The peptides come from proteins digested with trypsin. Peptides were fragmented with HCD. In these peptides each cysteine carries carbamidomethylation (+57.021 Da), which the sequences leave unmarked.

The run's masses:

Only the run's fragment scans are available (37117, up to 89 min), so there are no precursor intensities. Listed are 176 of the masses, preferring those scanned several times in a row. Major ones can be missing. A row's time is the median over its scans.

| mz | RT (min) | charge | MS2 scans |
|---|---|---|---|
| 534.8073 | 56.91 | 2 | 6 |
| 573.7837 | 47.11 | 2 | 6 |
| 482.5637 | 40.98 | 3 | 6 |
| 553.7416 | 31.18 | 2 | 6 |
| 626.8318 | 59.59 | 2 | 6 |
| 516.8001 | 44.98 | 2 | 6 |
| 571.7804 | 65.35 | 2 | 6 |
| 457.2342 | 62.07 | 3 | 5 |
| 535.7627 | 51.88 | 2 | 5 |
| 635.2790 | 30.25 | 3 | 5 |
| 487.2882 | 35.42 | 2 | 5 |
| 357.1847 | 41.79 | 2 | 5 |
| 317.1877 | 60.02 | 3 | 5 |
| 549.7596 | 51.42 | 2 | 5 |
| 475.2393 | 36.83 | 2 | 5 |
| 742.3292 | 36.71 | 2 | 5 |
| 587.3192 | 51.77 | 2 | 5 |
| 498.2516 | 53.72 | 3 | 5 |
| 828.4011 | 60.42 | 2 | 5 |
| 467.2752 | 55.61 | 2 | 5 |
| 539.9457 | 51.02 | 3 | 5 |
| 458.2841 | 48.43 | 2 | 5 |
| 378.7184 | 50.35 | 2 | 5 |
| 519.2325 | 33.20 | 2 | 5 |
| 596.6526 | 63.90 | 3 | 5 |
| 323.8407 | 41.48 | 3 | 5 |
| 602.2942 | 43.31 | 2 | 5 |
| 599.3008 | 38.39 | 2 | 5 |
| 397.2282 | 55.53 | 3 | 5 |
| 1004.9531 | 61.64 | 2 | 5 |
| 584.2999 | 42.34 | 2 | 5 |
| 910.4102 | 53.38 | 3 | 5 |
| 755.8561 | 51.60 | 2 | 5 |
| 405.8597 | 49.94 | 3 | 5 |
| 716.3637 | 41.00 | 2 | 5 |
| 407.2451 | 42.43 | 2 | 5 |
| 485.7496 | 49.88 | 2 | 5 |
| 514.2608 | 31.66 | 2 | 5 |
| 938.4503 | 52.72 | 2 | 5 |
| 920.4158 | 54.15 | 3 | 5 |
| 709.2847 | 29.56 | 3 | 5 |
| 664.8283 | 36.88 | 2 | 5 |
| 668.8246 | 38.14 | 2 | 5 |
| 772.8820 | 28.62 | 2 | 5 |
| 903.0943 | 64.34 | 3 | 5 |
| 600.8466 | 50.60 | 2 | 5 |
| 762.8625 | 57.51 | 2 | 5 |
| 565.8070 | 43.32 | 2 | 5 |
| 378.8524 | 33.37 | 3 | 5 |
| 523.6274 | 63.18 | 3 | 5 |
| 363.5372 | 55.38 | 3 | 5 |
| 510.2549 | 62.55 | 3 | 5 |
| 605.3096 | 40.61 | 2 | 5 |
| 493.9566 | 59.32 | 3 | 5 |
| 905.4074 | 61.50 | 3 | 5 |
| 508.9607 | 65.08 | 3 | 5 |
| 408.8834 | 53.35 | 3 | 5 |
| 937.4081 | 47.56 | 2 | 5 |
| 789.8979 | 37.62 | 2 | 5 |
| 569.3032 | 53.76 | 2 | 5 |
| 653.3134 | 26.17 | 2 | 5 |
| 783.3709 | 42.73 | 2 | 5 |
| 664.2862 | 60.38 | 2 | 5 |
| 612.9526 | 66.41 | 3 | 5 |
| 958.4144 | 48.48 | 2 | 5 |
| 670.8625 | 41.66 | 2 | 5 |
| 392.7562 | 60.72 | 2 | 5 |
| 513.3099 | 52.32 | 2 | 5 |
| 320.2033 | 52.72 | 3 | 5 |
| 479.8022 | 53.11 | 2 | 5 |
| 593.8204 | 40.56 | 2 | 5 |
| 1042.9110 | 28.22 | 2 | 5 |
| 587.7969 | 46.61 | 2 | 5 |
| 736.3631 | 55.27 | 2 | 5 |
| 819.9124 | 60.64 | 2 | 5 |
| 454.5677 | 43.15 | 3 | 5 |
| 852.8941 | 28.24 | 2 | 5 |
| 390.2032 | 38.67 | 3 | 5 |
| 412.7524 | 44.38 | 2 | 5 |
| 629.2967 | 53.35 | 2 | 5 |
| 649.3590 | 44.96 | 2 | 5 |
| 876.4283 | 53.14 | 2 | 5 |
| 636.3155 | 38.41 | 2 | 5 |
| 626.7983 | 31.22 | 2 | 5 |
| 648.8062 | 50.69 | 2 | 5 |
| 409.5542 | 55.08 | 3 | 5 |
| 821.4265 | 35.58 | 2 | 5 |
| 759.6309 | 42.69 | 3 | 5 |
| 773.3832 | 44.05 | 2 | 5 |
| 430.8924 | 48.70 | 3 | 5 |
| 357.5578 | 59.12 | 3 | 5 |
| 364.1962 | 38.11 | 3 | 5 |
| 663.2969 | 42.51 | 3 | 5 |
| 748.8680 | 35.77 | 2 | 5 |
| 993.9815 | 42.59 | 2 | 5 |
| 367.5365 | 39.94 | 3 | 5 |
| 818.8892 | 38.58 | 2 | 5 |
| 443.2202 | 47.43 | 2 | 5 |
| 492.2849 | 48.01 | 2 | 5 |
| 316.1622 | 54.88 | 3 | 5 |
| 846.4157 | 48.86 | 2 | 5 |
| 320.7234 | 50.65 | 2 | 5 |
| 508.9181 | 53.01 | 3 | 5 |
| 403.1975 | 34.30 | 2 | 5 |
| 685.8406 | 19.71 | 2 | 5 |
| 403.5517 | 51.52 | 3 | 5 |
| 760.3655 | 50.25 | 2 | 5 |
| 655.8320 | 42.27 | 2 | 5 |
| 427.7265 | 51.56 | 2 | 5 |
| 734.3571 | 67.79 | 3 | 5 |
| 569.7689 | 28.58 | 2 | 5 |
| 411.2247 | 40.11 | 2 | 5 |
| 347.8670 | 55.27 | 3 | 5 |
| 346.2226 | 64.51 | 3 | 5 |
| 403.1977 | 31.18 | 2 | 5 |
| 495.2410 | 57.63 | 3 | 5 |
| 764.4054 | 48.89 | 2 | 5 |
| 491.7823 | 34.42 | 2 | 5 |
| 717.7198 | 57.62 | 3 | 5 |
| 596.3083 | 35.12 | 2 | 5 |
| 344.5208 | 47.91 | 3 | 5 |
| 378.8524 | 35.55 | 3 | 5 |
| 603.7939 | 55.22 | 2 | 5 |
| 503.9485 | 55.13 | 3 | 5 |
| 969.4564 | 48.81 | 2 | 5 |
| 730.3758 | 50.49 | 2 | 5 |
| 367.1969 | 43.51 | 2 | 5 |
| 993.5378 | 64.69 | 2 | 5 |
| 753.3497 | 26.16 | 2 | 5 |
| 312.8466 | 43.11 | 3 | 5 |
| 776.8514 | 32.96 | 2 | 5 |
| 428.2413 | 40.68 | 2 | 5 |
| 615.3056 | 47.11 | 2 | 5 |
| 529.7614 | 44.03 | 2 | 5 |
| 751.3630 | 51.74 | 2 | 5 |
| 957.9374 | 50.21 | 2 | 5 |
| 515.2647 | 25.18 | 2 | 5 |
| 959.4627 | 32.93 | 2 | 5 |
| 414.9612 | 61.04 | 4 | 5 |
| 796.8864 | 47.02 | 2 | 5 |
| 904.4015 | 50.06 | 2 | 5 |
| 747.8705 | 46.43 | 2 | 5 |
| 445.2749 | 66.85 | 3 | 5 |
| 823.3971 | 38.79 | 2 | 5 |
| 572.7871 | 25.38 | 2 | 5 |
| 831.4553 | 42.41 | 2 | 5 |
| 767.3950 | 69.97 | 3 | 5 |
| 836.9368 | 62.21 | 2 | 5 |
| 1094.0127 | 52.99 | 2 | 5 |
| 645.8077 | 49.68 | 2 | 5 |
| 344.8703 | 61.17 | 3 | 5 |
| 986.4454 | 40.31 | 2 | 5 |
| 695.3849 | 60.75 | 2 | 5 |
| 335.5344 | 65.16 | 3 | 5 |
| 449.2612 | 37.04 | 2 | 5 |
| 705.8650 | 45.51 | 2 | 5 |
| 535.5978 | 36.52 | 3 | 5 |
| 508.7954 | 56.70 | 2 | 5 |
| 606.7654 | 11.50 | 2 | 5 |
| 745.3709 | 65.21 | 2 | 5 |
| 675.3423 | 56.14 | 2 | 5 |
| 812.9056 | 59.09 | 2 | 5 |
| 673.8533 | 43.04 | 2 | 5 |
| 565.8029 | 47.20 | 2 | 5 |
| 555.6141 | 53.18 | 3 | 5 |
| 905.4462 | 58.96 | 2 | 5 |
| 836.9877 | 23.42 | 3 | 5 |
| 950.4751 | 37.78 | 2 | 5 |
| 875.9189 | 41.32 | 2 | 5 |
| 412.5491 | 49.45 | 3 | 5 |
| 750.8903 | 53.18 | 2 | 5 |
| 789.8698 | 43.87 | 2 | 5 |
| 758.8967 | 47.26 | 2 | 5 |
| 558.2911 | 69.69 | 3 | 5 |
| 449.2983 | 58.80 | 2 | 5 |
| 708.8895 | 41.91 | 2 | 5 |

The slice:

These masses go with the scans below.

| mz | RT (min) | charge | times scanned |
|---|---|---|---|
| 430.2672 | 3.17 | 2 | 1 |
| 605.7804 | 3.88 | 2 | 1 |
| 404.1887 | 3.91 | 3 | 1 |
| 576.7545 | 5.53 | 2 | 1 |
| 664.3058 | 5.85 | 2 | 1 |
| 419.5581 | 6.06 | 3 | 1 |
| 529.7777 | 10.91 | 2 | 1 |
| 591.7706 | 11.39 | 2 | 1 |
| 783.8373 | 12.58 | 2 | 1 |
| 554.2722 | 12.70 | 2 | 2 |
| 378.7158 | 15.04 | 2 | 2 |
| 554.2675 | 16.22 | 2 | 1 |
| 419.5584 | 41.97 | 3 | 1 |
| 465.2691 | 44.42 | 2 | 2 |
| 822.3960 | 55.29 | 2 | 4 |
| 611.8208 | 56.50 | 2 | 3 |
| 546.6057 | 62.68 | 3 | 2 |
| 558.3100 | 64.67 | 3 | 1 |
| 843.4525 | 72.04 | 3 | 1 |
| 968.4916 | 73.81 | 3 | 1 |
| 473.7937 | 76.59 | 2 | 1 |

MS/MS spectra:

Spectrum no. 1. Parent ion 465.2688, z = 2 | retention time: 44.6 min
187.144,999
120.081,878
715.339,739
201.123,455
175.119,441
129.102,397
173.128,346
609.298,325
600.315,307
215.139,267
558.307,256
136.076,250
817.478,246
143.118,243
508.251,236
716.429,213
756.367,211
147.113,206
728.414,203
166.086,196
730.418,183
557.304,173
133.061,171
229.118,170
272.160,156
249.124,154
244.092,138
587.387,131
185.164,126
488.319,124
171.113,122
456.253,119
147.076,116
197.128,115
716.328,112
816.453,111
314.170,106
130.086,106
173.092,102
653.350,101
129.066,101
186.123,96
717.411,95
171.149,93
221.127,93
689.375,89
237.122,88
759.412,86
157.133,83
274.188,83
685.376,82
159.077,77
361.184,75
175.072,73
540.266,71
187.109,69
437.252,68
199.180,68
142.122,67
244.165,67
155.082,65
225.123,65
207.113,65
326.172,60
Peak labels: 129.102 y1-H2O, 130.086 y1-NH3, 147.113 y1, 157.133 a2, 314.170 b3, 816.453 y7
Possible peptides:
#1 IAELENIK 35%
#2 other 65%

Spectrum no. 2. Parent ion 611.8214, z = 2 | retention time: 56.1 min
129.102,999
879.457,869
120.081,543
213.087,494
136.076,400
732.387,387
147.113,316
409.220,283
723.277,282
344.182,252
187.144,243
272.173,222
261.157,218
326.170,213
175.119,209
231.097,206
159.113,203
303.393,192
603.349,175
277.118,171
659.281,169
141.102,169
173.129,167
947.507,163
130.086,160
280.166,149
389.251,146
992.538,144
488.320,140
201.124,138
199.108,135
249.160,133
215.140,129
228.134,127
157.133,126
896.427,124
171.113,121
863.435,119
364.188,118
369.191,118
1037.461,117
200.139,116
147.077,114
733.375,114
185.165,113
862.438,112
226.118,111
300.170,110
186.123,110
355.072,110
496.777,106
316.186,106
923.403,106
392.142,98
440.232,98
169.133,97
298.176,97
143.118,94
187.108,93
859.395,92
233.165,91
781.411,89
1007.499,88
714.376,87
Peak labels: 120.081 immonium F, 129.102 y1-H2O, 130.086 y1-NH3, 147.113 y1, 213.087 b2-H2O, 231.097 b2, 261.157 y2, 316.186 a3, 326.170 b3-H2O, 344.182 b3, 389.251 y3, 440.232 y7^2, 488.320 y4, 496.777 y8^2, 603.349 y5, 714.376 y6-H2O, 732.387 y6, 862.438 y7-NH3, 863.435 y7-NH3 13C, 879.457 y7, 992.538 y8
Possible peptides:
#1 (+42.01)-STLFEDVKNK 99%

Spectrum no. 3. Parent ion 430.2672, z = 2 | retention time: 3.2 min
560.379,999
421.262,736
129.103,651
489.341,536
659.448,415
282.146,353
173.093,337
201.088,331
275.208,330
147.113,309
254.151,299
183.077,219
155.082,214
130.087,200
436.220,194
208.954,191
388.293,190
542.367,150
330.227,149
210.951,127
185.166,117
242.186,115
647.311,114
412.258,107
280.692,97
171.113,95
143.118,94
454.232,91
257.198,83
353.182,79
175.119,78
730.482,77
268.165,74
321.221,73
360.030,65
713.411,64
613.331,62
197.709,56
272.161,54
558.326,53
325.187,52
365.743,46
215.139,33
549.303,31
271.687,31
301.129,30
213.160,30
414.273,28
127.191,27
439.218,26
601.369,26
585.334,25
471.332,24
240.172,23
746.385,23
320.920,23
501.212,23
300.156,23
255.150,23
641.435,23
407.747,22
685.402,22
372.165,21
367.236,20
Peak labels: 129.103 y1-H2O, 130.087 y1-NH3, 143.118 int AV-CO, 147.113 y1, 171.113 int AV, 173.093 a2, 183.077 b2-H2O, 201.088 b2, 215.139 int TI, 242.186 int IK, 257.198 y2-H2O, 271.687 y5-H2O^2, 272.161 a3, 275.208 y2, 280.692 y5^2, 282.146 b3-H2O, 300.156 b3, 321.221 y6-H2O^2, 330.227 y6^2, 353.182 b4-H2O, 365.743 y7^2, 388.293 y3, 414.273 int ATIK, 421.262 precursor-H2O^2, 454.232 b5-H2O, 471.332 y4-H2O, 489.341 y4, 542.367 y5-H2O, 560.379 y5, 641.435 y6-H2O, 659.448 y6, 730.482 y7
Possible peptides:
#1 EAVATIKK 99%

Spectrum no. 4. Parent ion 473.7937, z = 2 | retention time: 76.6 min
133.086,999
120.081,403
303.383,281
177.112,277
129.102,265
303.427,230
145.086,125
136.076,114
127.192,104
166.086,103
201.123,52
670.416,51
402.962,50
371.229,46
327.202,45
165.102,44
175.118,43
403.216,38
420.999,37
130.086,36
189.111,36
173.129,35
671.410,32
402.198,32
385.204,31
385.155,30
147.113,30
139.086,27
Peak labels: none
Possible peptides: not identified

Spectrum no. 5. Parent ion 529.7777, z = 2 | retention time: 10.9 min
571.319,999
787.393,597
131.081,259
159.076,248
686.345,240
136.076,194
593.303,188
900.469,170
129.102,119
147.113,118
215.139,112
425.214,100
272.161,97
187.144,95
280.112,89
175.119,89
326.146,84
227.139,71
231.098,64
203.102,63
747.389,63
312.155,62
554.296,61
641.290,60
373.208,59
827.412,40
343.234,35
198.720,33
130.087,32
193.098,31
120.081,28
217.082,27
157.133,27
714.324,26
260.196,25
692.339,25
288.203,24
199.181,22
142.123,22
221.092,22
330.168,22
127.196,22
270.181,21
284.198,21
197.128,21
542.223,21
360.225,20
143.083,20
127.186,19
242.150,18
Peak labels: 129.102 y1-H2O, 130.087 y1-NH3, 131.081 a2, 147.113 y1, 159.076 b2, 187.144 int IT-CO, 197.128 int IT-H2O, 215.139 int IT, 217.082 int TD, 272.161 b3, 312.155 int ITD-H2O, 326.146 int PNN, 330.168 int ITD, 360.225 y3, 373.208 b4, 425.214 int PNNV, 554.296 y5-NH3, 571.319 y5, 686.345 y6, 787.393 y7
Possible peptides:
#1 SAITDPNNVK 99%

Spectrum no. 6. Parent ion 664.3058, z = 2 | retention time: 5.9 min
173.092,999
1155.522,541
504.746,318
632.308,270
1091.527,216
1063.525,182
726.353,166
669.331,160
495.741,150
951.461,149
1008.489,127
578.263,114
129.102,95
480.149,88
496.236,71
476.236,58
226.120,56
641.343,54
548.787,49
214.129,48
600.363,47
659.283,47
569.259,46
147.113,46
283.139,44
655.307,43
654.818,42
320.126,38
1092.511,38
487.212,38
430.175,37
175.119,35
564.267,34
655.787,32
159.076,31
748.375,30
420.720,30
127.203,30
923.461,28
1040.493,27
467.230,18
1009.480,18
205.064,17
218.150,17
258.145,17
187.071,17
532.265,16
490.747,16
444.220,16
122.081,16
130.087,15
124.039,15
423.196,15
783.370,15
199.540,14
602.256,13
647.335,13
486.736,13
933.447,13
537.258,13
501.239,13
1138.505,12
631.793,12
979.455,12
Peak labels: 159.076 b2, 173.092 y2, 187.071 int GE, 205.064 int GM(+15.99), 214.129 int RG, 226.120 int PQ, 283.139 int GPQ, 320.126 y3, 430.175 int PQGM(+15.99), 444.220 b4, 467.230 b10-H2O^2, 476.236 b10^2, 495.741 b11-H2O^2, 496.236 b11-NH3^2, 501.239 b5, 504.746 b11^2, 569.259 b12-H2O^2, 578.263 b12^2, 602.256 y6, 632.308 precursor-CH4SO^2, 655.307 precursor-H2O^2, 655.787 precursor-NH3^2, 659.283 y7, 669.331 b7, 726.353 b8, 933.447 b10-H2O, 951.461 b10, 1008.489 b11, 1040.493 y11, 1091.527 b12-CH4SO, 1138.505 b12-NH3, 1155.522 b12
Possible peptides:
#1 TGERGPAGPQGM(+15.99)PG 99%

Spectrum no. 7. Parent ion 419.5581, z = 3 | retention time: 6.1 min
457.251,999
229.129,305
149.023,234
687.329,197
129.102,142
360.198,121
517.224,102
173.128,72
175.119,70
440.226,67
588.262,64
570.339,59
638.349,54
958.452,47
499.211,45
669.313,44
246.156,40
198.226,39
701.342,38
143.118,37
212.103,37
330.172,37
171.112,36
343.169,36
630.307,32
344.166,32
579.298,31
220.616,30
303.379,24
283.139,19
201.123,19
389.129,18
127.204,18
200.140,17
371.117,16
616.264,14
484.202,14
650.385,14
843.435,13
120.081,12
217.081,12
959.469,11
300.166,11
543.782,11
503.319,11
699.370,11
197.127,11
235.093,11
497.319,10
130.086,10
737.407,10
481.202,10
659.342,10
Peak labels: 143.118 a2, 171.112 b2, 175.119 y1, 212.103 int PN, 217.081 int ES, 220.616 y4-NH3^2, 229.129 y4^2, 246.156 y2, 283.139 int PNA, 343.169 y3-NH3, 344.166 b7^2, 360.198 y3, 389.129 int ESGD, 440.226 y4-NH3, 457.251 y4, 543.782 y10^2, 570.339 y5, 579.298 y11^2, 669.313 b7-H2O, 687.329 b7
Possible peptides:
#1 VAESGDKLPNAR 99%

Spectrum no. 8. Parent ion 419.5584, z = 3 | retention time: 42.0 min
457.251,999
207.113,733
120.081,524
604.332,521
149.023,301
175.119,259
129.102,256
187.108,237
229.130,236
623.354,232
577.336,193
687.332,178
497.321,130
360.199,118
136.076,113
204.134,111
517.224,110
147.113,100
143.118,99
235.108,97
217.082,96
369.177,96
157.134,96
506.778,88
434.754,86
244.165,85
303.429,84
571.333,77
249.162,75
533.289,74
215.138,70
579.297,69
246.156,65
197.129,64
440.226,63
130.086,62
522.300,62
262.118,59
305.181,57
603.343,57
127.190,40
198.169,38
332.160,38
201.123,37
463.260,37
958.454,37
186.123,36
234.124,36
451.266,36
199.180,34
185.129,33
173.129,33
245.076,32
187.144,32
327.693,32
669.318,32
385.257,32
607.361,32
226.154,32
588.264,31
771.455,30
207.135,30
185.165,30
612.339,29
Same precursor as scan 7, but 36 min later. Shared peaks include that scan's b7, y1, y2, y3, y4, y4^2 and y11^2.
Peak labels: 143.118 a2, 175.119 y1, 229.130 y4^2, 246.156 y2, 360.199 y3, 369.177 b4-H2O, 440.226 y4-NH3, 457.251 y4, 579.297 y11^2, 669.318 b7-H2O, 687.332 b7
Possible peptides:
#1 VAESGDKLPNAR 99%

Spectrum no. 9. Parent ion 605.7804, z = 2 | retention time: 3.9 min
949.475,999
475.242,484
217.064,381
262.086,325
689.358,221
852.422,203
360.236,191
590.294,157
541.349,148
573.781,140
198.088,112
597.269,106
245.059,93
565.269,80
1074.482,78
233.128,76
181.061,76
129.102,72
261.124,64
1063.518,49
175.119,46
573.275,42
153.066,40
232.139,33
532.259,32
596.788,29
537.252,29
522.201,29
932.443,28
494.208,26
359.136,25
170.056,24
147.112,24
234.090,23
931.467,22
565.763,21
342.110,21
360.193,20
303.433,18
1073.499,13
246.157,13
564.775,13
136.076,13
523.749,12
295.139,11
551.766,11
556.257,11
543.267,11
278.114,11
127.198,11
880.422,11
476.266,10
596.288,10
Peak labels: 136.076 immonium Y, 175.119 y1, 198.088 b2-CH4SO, 232.139 y2, 233.128 int PY-CO, 234.090 a2, 245.059 b2-NH3, 261.124 int PY, 262.086 b2, 295.139 b3-CH4SO, 342.110 b3-NH3, 359.136 b3, 360.193 int PYV, 360.236 y3, 475.242 y8^2, 494.208 a4, 522.201 b4, 523.749 y9-NH3^2, 532.259 y9^2, 573.781 precursor-CH4SO^2, 590.294 y5, 597.269 precursor-NH3^2, 689.358 y6, 852.422 y7, 931.467 y8-H2O, 932.443 y8-NH3, 949.475 y8, 1063.518 y9
Possible peptides:
#1 M(+15.99)NPYVDDKGR 99%

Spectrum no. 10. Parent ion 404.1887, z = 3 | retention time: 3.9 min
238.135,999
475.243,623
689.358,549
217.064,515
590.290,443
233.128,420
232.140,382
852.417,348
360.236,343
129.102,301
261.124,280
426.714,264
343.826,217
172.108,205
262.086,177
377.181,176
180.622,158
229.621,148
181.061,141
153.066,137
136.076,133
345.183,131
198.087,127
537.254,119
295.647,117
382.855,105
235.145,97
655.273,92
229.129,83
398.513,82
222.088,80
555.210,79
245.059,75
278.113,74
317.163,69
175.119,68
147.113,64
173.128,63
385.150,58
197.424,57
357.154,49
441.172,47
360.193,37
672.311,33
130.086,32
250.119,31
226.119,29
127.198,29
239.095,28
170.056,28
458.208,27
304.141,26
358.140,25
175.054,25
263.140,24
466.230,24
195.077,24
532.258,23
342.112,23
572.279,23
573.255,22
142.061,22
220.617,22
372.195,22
Same neutral mass as scan 9, in a different charge state and at about the same time. The peaks in common include that scan's y1, y2, y3, y5, y6, y7, y8^2 and y9^2.
Peak labels: 136.076 immonium Y, 172.108 y3-NH3^2, 175.119 y1, 180.622 y3^2, 198.087 b2-CH4SO, 229.129 y4-H2O^2, 229.621 y4-NH3^2, 232.140 y2, 233.128 int PY-CO, 235.145 int YV-CO, 238.135 y4^2, 245.059 b2-NH3, 261.124 int PY, 262.086 b2, 263.140 int YV, 295.647 y5^2, 317.163 y8^3, 342.112 b3-NH3, 345.183 y6^2, 360.193 int PYV, 360.236 y3, 382.855 precursor-CH4SO^3, 398.513 precursor-NH3^3, 426.714 y7^2, 466.230 y8-H2O^2, 475.243 y8^2, 532.258 y9^2, 572.279 y5-H2O, 590.290 y5, 689.358 y6, 852.417 y7
Possible peptides:
#1 M(+15.99)NPYVDDKGR 99%

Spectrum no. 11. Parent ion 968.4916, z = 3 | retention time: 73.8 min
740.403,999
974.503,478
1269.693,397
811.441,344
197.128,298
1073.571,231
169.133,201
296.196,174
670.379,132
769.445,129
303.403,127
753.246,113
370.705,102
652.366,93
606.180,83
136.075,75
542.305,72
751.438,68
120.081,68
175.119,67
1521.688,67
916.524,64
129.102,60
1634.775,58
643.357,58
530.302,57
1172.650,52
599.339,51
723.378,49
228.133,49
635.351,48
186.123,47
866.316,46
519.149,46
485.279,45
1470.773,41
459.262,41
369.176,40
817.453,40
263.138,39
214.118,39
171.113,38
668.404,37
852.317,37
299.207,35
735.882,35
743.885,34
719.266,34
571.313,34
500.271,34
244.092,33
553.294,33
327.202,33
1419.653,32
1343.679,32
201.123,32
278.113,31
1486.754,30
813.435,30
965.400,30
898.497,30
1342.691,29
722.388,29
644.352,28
Peak labels: 120.081 immonium F, 136.075 immonium Y, 169.133 int PV-CO, 171.113 b2, 175.119 y1, 186.123 int VN-CO, 197.128 int PV, 214.118 int VN, 228.133 b3, 244.092 int DQ, 263.138 y5-NH3^2, 296.196 int PVV, 299.207 a4, 327.202 b4, 370.705 y7^2, 459.262 int PVVY, 485.279 y4, 519.149 int CDQD, 542.305 y5, 635.351 y12^2, 643.357 y6, 652.366 b7-H2O, 670.379 b7, 722.388 y7-H2O, 723.378 y7-NH3, 740.403 y7, 751.438 b8-H2O, 769.445 b8, 811.441 y8, 813.435 y15^2, 898.497 b9-H2O, 974.503 y9, 1073.571 y10, 1172.650 y11, 1269.693 y12, 1521.688 b14, 1634.775 b15
Possible peptides:
#1 AVGVETLVFSCDQDLPVVYAPTGPVNR 99%

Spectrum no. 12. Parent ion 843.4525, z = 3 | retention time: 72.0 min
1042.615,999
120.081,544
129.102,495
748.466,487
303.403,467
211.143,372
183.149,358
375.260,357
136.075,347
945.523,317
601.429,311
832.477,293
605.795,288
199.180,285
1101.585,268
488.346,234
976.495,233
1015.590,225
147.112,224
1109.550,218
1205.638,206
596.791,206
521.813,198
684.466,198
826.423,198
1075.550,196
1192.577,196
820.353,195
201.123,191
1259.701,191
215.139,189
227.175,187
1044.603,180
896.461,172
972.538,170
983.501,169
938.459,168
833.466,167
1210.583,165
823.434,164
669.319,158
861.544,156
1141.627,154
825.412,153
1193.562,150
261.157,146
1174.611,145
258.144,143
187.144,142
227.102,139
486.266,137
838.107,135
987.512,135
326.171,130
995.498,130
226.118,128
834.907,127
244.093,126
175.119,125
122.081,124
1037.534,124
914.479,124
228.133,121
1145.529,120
Peak labels: 120.081 immonium F, 129.102 y1-H2O, 147.112 y1, 521.813 y10^2, 832.477 y8, 896.461 b9, 983.501 b10, 1042.615 y10, 1075.550 b22-NH3^2
Possible peptides:
#1 AAPSHTIFASNTSSLPIAEIASITK via the M+1 peak 65%
#2 AAPSHTIFASN(+0.98)TSSLPIAEIASITK 10%
#3 other 25%

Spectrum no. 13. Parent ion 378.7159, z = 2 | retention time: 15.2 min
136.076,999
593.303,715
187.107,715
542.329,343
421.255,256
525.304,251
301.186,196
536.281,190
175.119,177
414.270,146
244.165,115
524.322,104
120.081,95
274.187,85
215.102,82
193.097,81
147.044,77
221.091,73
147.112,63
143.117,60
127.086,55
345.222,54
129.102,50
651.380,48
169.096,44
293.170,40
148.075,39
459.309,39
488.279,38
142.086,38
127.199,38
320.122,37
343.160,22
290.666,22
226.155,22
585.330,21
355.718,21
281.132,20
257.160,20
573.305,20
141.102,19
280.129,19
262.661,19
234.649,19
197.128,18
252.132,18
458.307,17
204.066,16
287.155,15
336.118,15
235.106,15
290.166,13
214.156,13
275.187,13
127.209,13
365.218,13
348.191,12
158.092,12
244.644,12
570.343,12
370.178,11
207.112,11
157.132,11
Peak labels: 129.102 y1-H2O, 147.112 y1, 187.107 a2, 215.102 b2, 226.155 y2-H2O, 244.165 y2, 301.186 y3, 343.160 b3, 414.270 y4, 525.304 y5-NH3, 542.329 y5
Possible peptides:
#1 VDQLGPK 80%
#2 other 20%

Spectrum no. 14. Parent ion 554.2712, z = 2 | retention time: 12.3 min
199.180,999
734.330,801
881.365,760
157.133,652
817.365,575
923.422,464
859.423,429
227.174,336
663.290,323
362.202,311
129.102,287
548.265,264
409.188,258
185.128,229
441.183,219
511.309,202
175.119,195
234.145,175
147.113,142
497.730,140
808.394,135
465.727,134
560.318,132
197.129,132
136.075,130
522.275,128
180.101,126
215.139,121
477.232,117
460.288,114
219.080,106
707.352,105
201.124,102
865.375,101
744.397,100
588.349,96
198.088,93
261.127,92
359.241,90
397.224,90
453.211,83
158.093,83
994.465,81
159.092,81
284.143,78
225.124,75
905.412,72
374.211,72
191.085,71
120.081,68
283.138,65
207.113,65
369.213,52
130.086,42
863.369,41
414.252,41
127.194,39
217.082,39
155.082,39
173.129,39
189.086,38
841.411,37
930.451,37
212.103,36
Peak labels: 129.102 y1-H2O, 130.086 y1-NH3, 147.113 y1, 191.085 int M(+15.99)A-CO, 199.180 a2, 219.080 int M(+15.99)A, 227.174 b2, 234.145 y2, 261.127 int LM(+15.99), 362.202 y4, 374.211 b3, 409.188 y9-CH4SO^2, 441.183 y9^2, 465.727 y10-CH4SO^2, 477.232 y5, 497.730 y10^2, 548.265 y6, 663.290 y7, 734.330 y8, 817.365 y9-CH4SO, 863.369 y9-H2O, 881.365 y9, 930.451 y10-CH4SO, 994.465 y10
Possible peptides:
#1 LLM(+15.99)ADADGASK 99%

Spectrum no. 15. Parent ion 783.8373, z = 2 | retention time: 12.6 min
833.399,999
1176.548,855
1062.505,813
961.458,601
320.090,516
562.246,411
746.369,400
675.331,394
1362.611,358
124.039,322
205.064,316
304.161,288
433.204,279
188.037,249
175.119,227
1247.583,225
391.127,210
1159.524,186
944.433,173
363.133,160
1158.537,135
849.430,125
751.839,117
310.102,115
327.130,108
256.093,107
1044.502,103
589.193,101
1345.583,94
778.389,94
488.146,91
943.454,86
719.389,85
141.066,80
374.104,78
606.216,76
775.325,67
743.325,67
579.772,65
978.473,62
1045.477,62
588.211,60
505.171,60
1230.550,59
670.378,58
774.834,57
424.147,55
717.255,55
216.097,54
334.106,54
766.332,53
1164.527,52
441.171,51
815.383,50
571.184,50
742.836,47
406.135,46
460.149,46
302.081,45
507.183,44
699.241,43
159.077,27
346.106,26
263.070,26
Peak labels: 141.066 b2-CH4SO, 159.077 int SA, 175.119 y1, 205.064 b2, 216.097 int NT, 256.093 b3-CH4SO, 263.070 int M(+15.99)D, 302.081 b3-H2O, 304.161 y2, 320.090 b3, 327.130 b4-CH4SO, 334.106 int M(+15.99)DA, 363.133 a4, 391.127 b4, 433.204 y3, 441.171 b5-CH4SO, 488.146 b5-NH3, 505.171 b5, 562.246 y4, 579.772 y10-H2O^2, 588.211 b6-H2O, 589.193 b6-NH3, 606.216 b6, 675.331 y5, 717.255 b7-NH3, 746.369 y6, 751.839 precursor-CH4SO^2, 774.834 precursor-H2O^2, 775.325 precursor-NH3^2, 815.383 y7-H2O, 833.399 y7, 943.454 y8-H2O, 944.433 y8-NH3, 961.458 y8, 1044.502 y9-H2O, 1045.477 y9-NH3, 1062.505 y9, 1158.537 y10-H2O, 1159.524 y10-NH3, 1176.548 y10, 1230.550 y11-NH3, 1247.583 y11, 1345.583 y12-NH3, 1362.611 y12
Possible peptides:
#1 GM(+15.99)DANTQSALEEER 99%

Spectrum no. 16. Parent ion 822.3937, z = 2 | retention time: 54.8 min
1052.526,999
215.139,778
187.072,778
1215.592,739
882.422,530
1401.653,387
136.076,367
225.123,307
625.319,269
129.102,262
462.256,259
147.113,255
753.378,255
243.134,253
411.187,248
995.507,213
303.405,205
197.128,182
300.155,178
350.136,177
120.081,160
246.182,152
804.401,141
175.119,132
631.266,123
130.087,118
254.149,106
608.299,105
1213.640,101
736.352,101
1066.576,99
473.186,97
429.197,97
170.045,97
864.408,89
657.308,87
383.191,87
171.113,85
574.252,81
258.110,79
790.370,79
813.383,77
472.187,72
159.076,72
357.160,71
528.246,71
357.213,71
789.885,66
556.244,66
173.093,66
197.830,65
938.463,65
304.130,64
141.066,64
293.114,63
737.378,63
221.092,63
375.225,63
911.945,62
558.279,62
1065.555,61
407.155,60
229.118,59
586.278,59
Peak labels: 129.102 y1-H2O, 130.087 y1-NH3, 136.076 immonium Y, 147.113 y1, 159.076 int GE-CO, 171.113 int LG, 187.072 int GE, 215.139 a2, 221.092 int YG, 225.123 b2-H2O, 229.118 int EV, 243.134 b2, 246.182 y2, 258.110 int EQ, 293.114 int EY, 300.155 b3, 350.136 int GEY, 357.213 y3-H2O, 375.225 y3, 407.155 int GEYG, 411.187 b4-H2O, 429.197 b4, 462.256 y4, 574.252 b5-H2O, 608.299 y10^2, 625.319 y5, 736.352 y6-NH3, 753.378 y6, 813.383 precursor-H2O^2, 864.408 y7-H2O, 882.422 y7, 995.507 y8, 1052.526 y9, 1215.592 y10, 1401.653 y12
Possible peptides:
#1 ELGEYGLEQYSEVK 99%

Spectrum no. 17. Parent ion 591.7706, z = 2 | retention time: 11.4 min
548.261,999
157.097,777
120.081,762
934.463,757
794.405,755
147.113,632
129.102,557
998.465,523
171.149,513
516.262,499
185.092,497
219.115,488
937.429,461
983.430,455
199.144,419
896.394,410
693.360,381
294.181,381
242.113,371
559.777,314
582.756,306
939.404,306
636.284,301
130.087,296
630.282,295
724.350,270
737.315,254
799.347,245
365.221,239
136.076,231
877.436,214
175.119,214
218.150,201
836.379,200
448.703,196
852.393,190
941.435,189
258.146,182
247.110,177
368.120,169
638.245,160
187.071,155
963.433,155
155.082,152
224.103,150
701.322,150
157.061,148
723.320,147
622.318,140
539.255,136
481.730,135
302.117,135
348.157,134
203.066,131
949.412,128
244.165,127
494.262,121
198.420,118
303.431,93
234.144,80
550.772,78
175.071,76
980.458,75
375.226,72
Peak labels: 120.081 immonium F, 129.102 y1-H2O, 130.087 y1-NH3, 147.113 y1, 157.097 a2, 185.092 b2, 224.103 b3-H2O, 242.113 b3, 294.181 y2, 302.117 int PGM(+15.99), 365.221 y3, 494.262 y4, 516.262 y10-CH4SO^2, 539.255 y10-H2O^2, 548.261 y10^2, 559.777 precursor-CH4SO^2, 622.318 y5, 693.360 y6, 794.405 y7, 877.436 y8-CH4SO, 934.463 y9-CH4SO, 941.435 y8, 980.458 y9-H2O, 998.465 y9
Possible peptides:
#1 SPGM(+15.99)TAQEAFK 90%
Probably mixed in: M(+15.99)VTVVCDESK, charge 2, m/z 592.27; its peaks: 234.144 y2, 247.110 b2, 348.157 b3, 638.245 y5, 737.315 y6, 836.379 y7, 937.429 y8

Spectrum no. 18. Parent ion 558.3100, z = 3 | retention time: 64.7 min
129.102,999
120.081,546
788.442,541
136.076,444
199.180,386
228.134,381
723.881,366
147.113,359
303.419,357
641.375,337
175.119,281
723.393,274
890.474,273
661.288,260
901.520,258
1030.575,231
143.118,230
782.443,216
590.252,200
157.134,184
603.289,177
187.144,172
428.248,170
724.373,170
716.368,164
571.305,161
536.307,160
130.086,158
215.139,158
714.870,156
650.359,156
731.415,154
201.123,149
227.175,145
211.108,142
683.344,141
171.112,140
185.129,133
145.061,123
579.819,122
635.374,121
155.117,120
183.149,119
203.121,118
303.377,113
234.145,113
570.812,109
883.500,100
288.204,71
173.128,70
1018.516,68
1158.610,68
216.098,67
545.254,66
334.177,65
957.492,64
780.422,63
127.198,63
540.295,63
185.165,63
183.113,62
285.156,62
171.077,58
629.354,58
Peak labels: 120.081 immonium F, 129.102 y1-H2O, 130.086 y1-NH3, 147.113 y1, 211.108 b2-NH3, 228.134 b2, 234.145 y2, 428.248 y4, 570.812 y10-H2O^2, 571.305 y10-NH3^2, 579.819 y10^2, 629.354 y11^2, 641.375 y6, 714.870 y13-NH3^2, 723.393 y13^2, 788.442 y7, 883.500 y8-H2O, 901.520 y8, 1030.575 y9, 1158.610 y10
Possible peptides:
#1 VQSTVQEIFGRPPSK 90%

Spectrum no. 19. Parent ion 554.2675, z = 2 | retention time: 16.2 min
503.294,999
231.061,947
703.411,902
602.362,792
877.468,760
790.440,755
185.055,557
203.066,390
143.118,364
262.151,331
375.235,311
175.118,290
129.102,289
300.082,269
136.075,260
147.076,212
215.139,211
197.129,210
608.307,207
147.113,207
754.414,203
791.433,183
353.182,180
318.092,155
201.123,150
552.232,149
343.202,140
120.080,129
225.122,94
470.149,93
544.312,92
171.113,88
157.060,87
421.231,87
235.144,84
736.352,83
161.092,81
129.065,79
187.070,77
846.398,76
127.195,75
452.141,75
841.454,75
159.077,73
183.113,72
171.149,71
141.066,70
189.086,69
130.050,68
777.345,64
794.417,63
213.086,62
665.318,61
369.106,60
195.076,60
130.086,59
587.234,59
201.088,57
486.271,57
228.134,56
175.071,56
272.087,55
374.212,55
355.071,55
Peak labels: 147.076 int SS-CO, 157.060 int SS-H2O, 161.092 int ST-CO, 175.071 int SS, 175.118 y1, 183.113 int TV-H2O, 189.086 int ST, 201.123 int TV, 203.066 a2, 228.134 int VQ, 231.061 b2, 262.151 y2, 300.082 b3-H2O, 318.092 b3, 343.202 y6-H2O^2, 375.235 y3, 486.271 y4-NH3, 503.294 y4, 587.234 b6-H2O, 602.362 y5, 703.411 y6, 790.440 y7, 877.468 y8
Possible peptides:
#1 DDSSTVQLSR 99%

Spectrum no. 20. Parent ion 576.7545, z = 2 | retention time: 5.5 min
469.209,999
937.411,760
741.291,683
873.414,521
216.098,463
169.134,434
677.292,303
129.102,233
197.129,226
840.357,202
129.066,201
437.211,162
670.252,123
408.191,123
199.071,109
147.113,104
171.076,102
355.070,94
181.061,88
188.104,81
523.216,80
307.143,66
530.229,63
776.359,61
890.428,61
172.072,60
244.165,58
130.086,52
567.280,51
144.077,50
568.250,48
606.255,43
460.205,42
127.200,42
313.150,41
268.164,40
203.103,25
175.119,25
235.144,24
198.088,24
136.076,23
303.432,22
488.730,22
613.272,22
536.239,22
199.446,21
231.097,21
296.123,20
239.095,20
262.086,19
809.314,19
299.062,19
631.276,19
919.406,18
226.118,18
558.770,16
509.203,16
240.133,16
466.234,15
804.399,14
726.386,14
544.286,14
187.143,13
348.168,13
Peak labels: 129.102 y1-H2O, 130.086 y1-NH3, 147.113 y1, 169.134 int PV-CO, 188.104 a2, 197.129 int PV, 198.088 b2-H2O, 199.071 b2-NH3, 216.098 b2, 262.086 int TC, 268.164 int PVA, 296.123 b3-NH3, 307.143 y2, 313.150 b3, 408.191 y3, 437.211 y8-CH4SO^2, 460.205 y8-H2O^2, 466.234 b5-NH3, 469.209 y8^2, 523.216 y4, 530.229 int PVAM(+15.99)D, 606.255 y5-CH4SO, 631.276 int PVAM(+15.99)DT, 670.252 y5, 677.292 y6-CH4SO, 741.291 y6, 776.359 y7-CH4SO, 840.357 y7, 873.414 y8-CH4SO, 919.406 y8-H2O, 937.411 y8
Possible peptides:
#1 TNPVAM(+15.99)DTCK 99%

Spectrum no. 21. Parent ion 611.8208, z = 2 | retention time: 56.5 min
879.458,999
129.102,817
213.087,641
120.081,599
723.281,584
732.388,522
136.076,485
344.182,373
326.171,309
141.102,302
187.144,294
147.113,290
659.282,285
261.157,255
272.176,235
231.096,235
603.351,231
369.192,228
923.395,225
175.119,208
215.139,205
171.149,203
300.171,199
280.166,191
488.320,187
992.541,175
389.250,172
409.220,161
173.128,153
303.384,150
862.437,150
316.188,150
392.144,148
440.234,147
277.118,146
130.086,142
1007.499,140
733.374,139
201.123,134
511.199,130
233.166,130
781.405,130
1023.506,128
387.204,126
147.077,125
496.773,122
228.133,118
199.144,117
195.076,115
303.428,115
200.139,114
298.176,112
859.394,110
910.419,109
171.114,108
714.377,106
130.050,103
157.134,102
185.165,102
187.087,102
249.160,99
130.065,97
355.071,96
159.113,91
Same precursor as scan 2 and at about the same time. Recurring here: scan 2's y3, y4, y5, y6, y7, y7^2, y8 and y8^2.
Peak labels: 120.081 immonium F, 129.102 y1-H2O, 130.050 b1, 130.086 y1-NH3, 147.113 y1, 187.144 int TL-CO, 213.087 b2-H2O, 215.139 int TL, 231.096 b2, 261.157 y2, 277.118 int FE, 316.188 a3, 326.171 b3-H2O, 344.182 b3, 389.250 y3, 392.144 int FED, 440.234 y7^2, 488.320 y4, 496.773 y8^2, 603.351 y5, 714.377 y6-H2O, 732.388 y6, 862.437 y7-NH3, 879.458 y7, 992.541 y8
Possible peptides:
#1 (+42.01)-STLFEDVKNK 99%

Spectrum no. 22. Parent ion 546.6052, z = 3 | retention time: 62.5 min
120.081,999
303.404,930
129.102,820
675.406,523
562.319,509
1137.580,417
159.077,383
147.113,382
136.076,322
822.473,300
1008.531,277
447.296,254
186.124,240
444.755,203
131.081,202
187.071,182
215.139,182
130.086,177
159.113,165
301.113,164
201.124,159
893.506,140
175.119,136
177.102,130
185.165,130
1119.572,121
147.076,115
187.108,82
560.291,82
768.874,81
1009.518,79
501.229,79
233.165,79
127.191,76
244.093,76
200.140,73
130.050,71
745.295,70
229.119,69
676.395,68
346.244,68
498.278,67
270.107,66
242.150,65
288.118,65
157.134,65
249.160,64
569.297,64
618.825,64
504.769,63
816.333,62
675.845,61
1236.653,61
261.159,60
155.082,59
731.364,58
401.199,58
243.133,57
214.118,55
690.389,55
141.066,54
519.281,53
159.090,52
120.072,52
Peak labels: 120.081 immonium F, 129.102 y1-H2O, 130.086 y1-NH3, 131.081 a2, 141.066 b2-H2O, 147.113 y1, 159.077 b2, 186.124 int NV-CO, 187.071 int GE, 200.140 int AK, 201.124 int VE-CO, 214.118 int NV, 229.119 int VE, 233.165 int FL-CO, 244.093 int EN, 261.159 int FL, 270.107 b3-H2O, 288.118 b3, 301.113 int GEN, 346.244 y3, 401.199 int LDTA, 447.296 y4, 501.229 b5, 504.769 y9^2, 560.291 y10-H2O^2, 562.319 y5, 569.297 y10^2, 618.825 y11^2, 675.406 y6, 675.845 y12^2, 731.364 y13-H2O^2, 745.295 b7, 768.874 y14^2, 816.333 b8, 822.473 y7, 893.506 y8, 1008.531 y9, 1119.572 y10-H2O, 1137.580 y10, 1236.653 y11
Possible peptides:
#1 TGENVEDAFLDTAKK 99%

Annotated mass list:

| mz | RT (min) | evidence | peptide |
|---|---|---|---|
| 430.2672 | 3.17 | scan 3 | EAVATIKK |
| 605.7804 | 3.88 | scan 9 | M(+15.99)NPYVDDKGR |
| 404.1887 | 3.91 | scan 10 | M(+15.99)NPYVDDKGR |
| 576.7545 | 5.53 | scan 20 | TNPVAM(+15.99)DTCK |
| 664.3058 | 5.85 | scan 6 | TGERGPAGPQGM(+15.99)PG |
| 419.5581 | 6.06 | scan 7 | VAESGDKLPNAR |
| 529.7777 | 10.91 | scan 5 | SAITDPNNVK |
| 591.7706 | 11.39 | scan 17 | SPGM(+15.99)TAQEAFK |
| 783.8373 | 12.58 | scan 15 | GM(+15.99)DANTQSALEEER |
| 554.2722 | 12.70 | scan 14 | LLM(+15.99)ADADGASK |
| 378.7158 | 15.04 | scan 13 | VDQLGPK (uncertain) |
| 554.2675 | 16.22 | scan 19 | DDSSTVQLSR |
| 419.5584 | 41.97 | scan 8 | VAESGDKLPNAR |
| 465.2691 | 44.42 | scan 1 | IAELENIK (only a guess) |
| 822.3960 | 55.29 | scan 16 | ELGEYGLEQYSEVK |
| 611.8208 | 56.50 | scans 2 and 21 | (+42.01)-STLFEDVKNK |
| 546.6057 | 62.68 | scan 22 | TGENVEDAFLDTAKK |
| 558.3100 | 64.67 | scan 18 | VQSTVQEIFGRPPSK |
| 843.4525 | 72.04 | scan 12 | AAPSHTIFASNTSSLPIAEIASITK via the M+1 peak (uncertain) |
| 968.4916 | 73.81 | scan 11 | AVGVETLVFSCDQDLPVVYAPTGPVNR |
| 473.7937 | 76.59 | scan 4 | no label |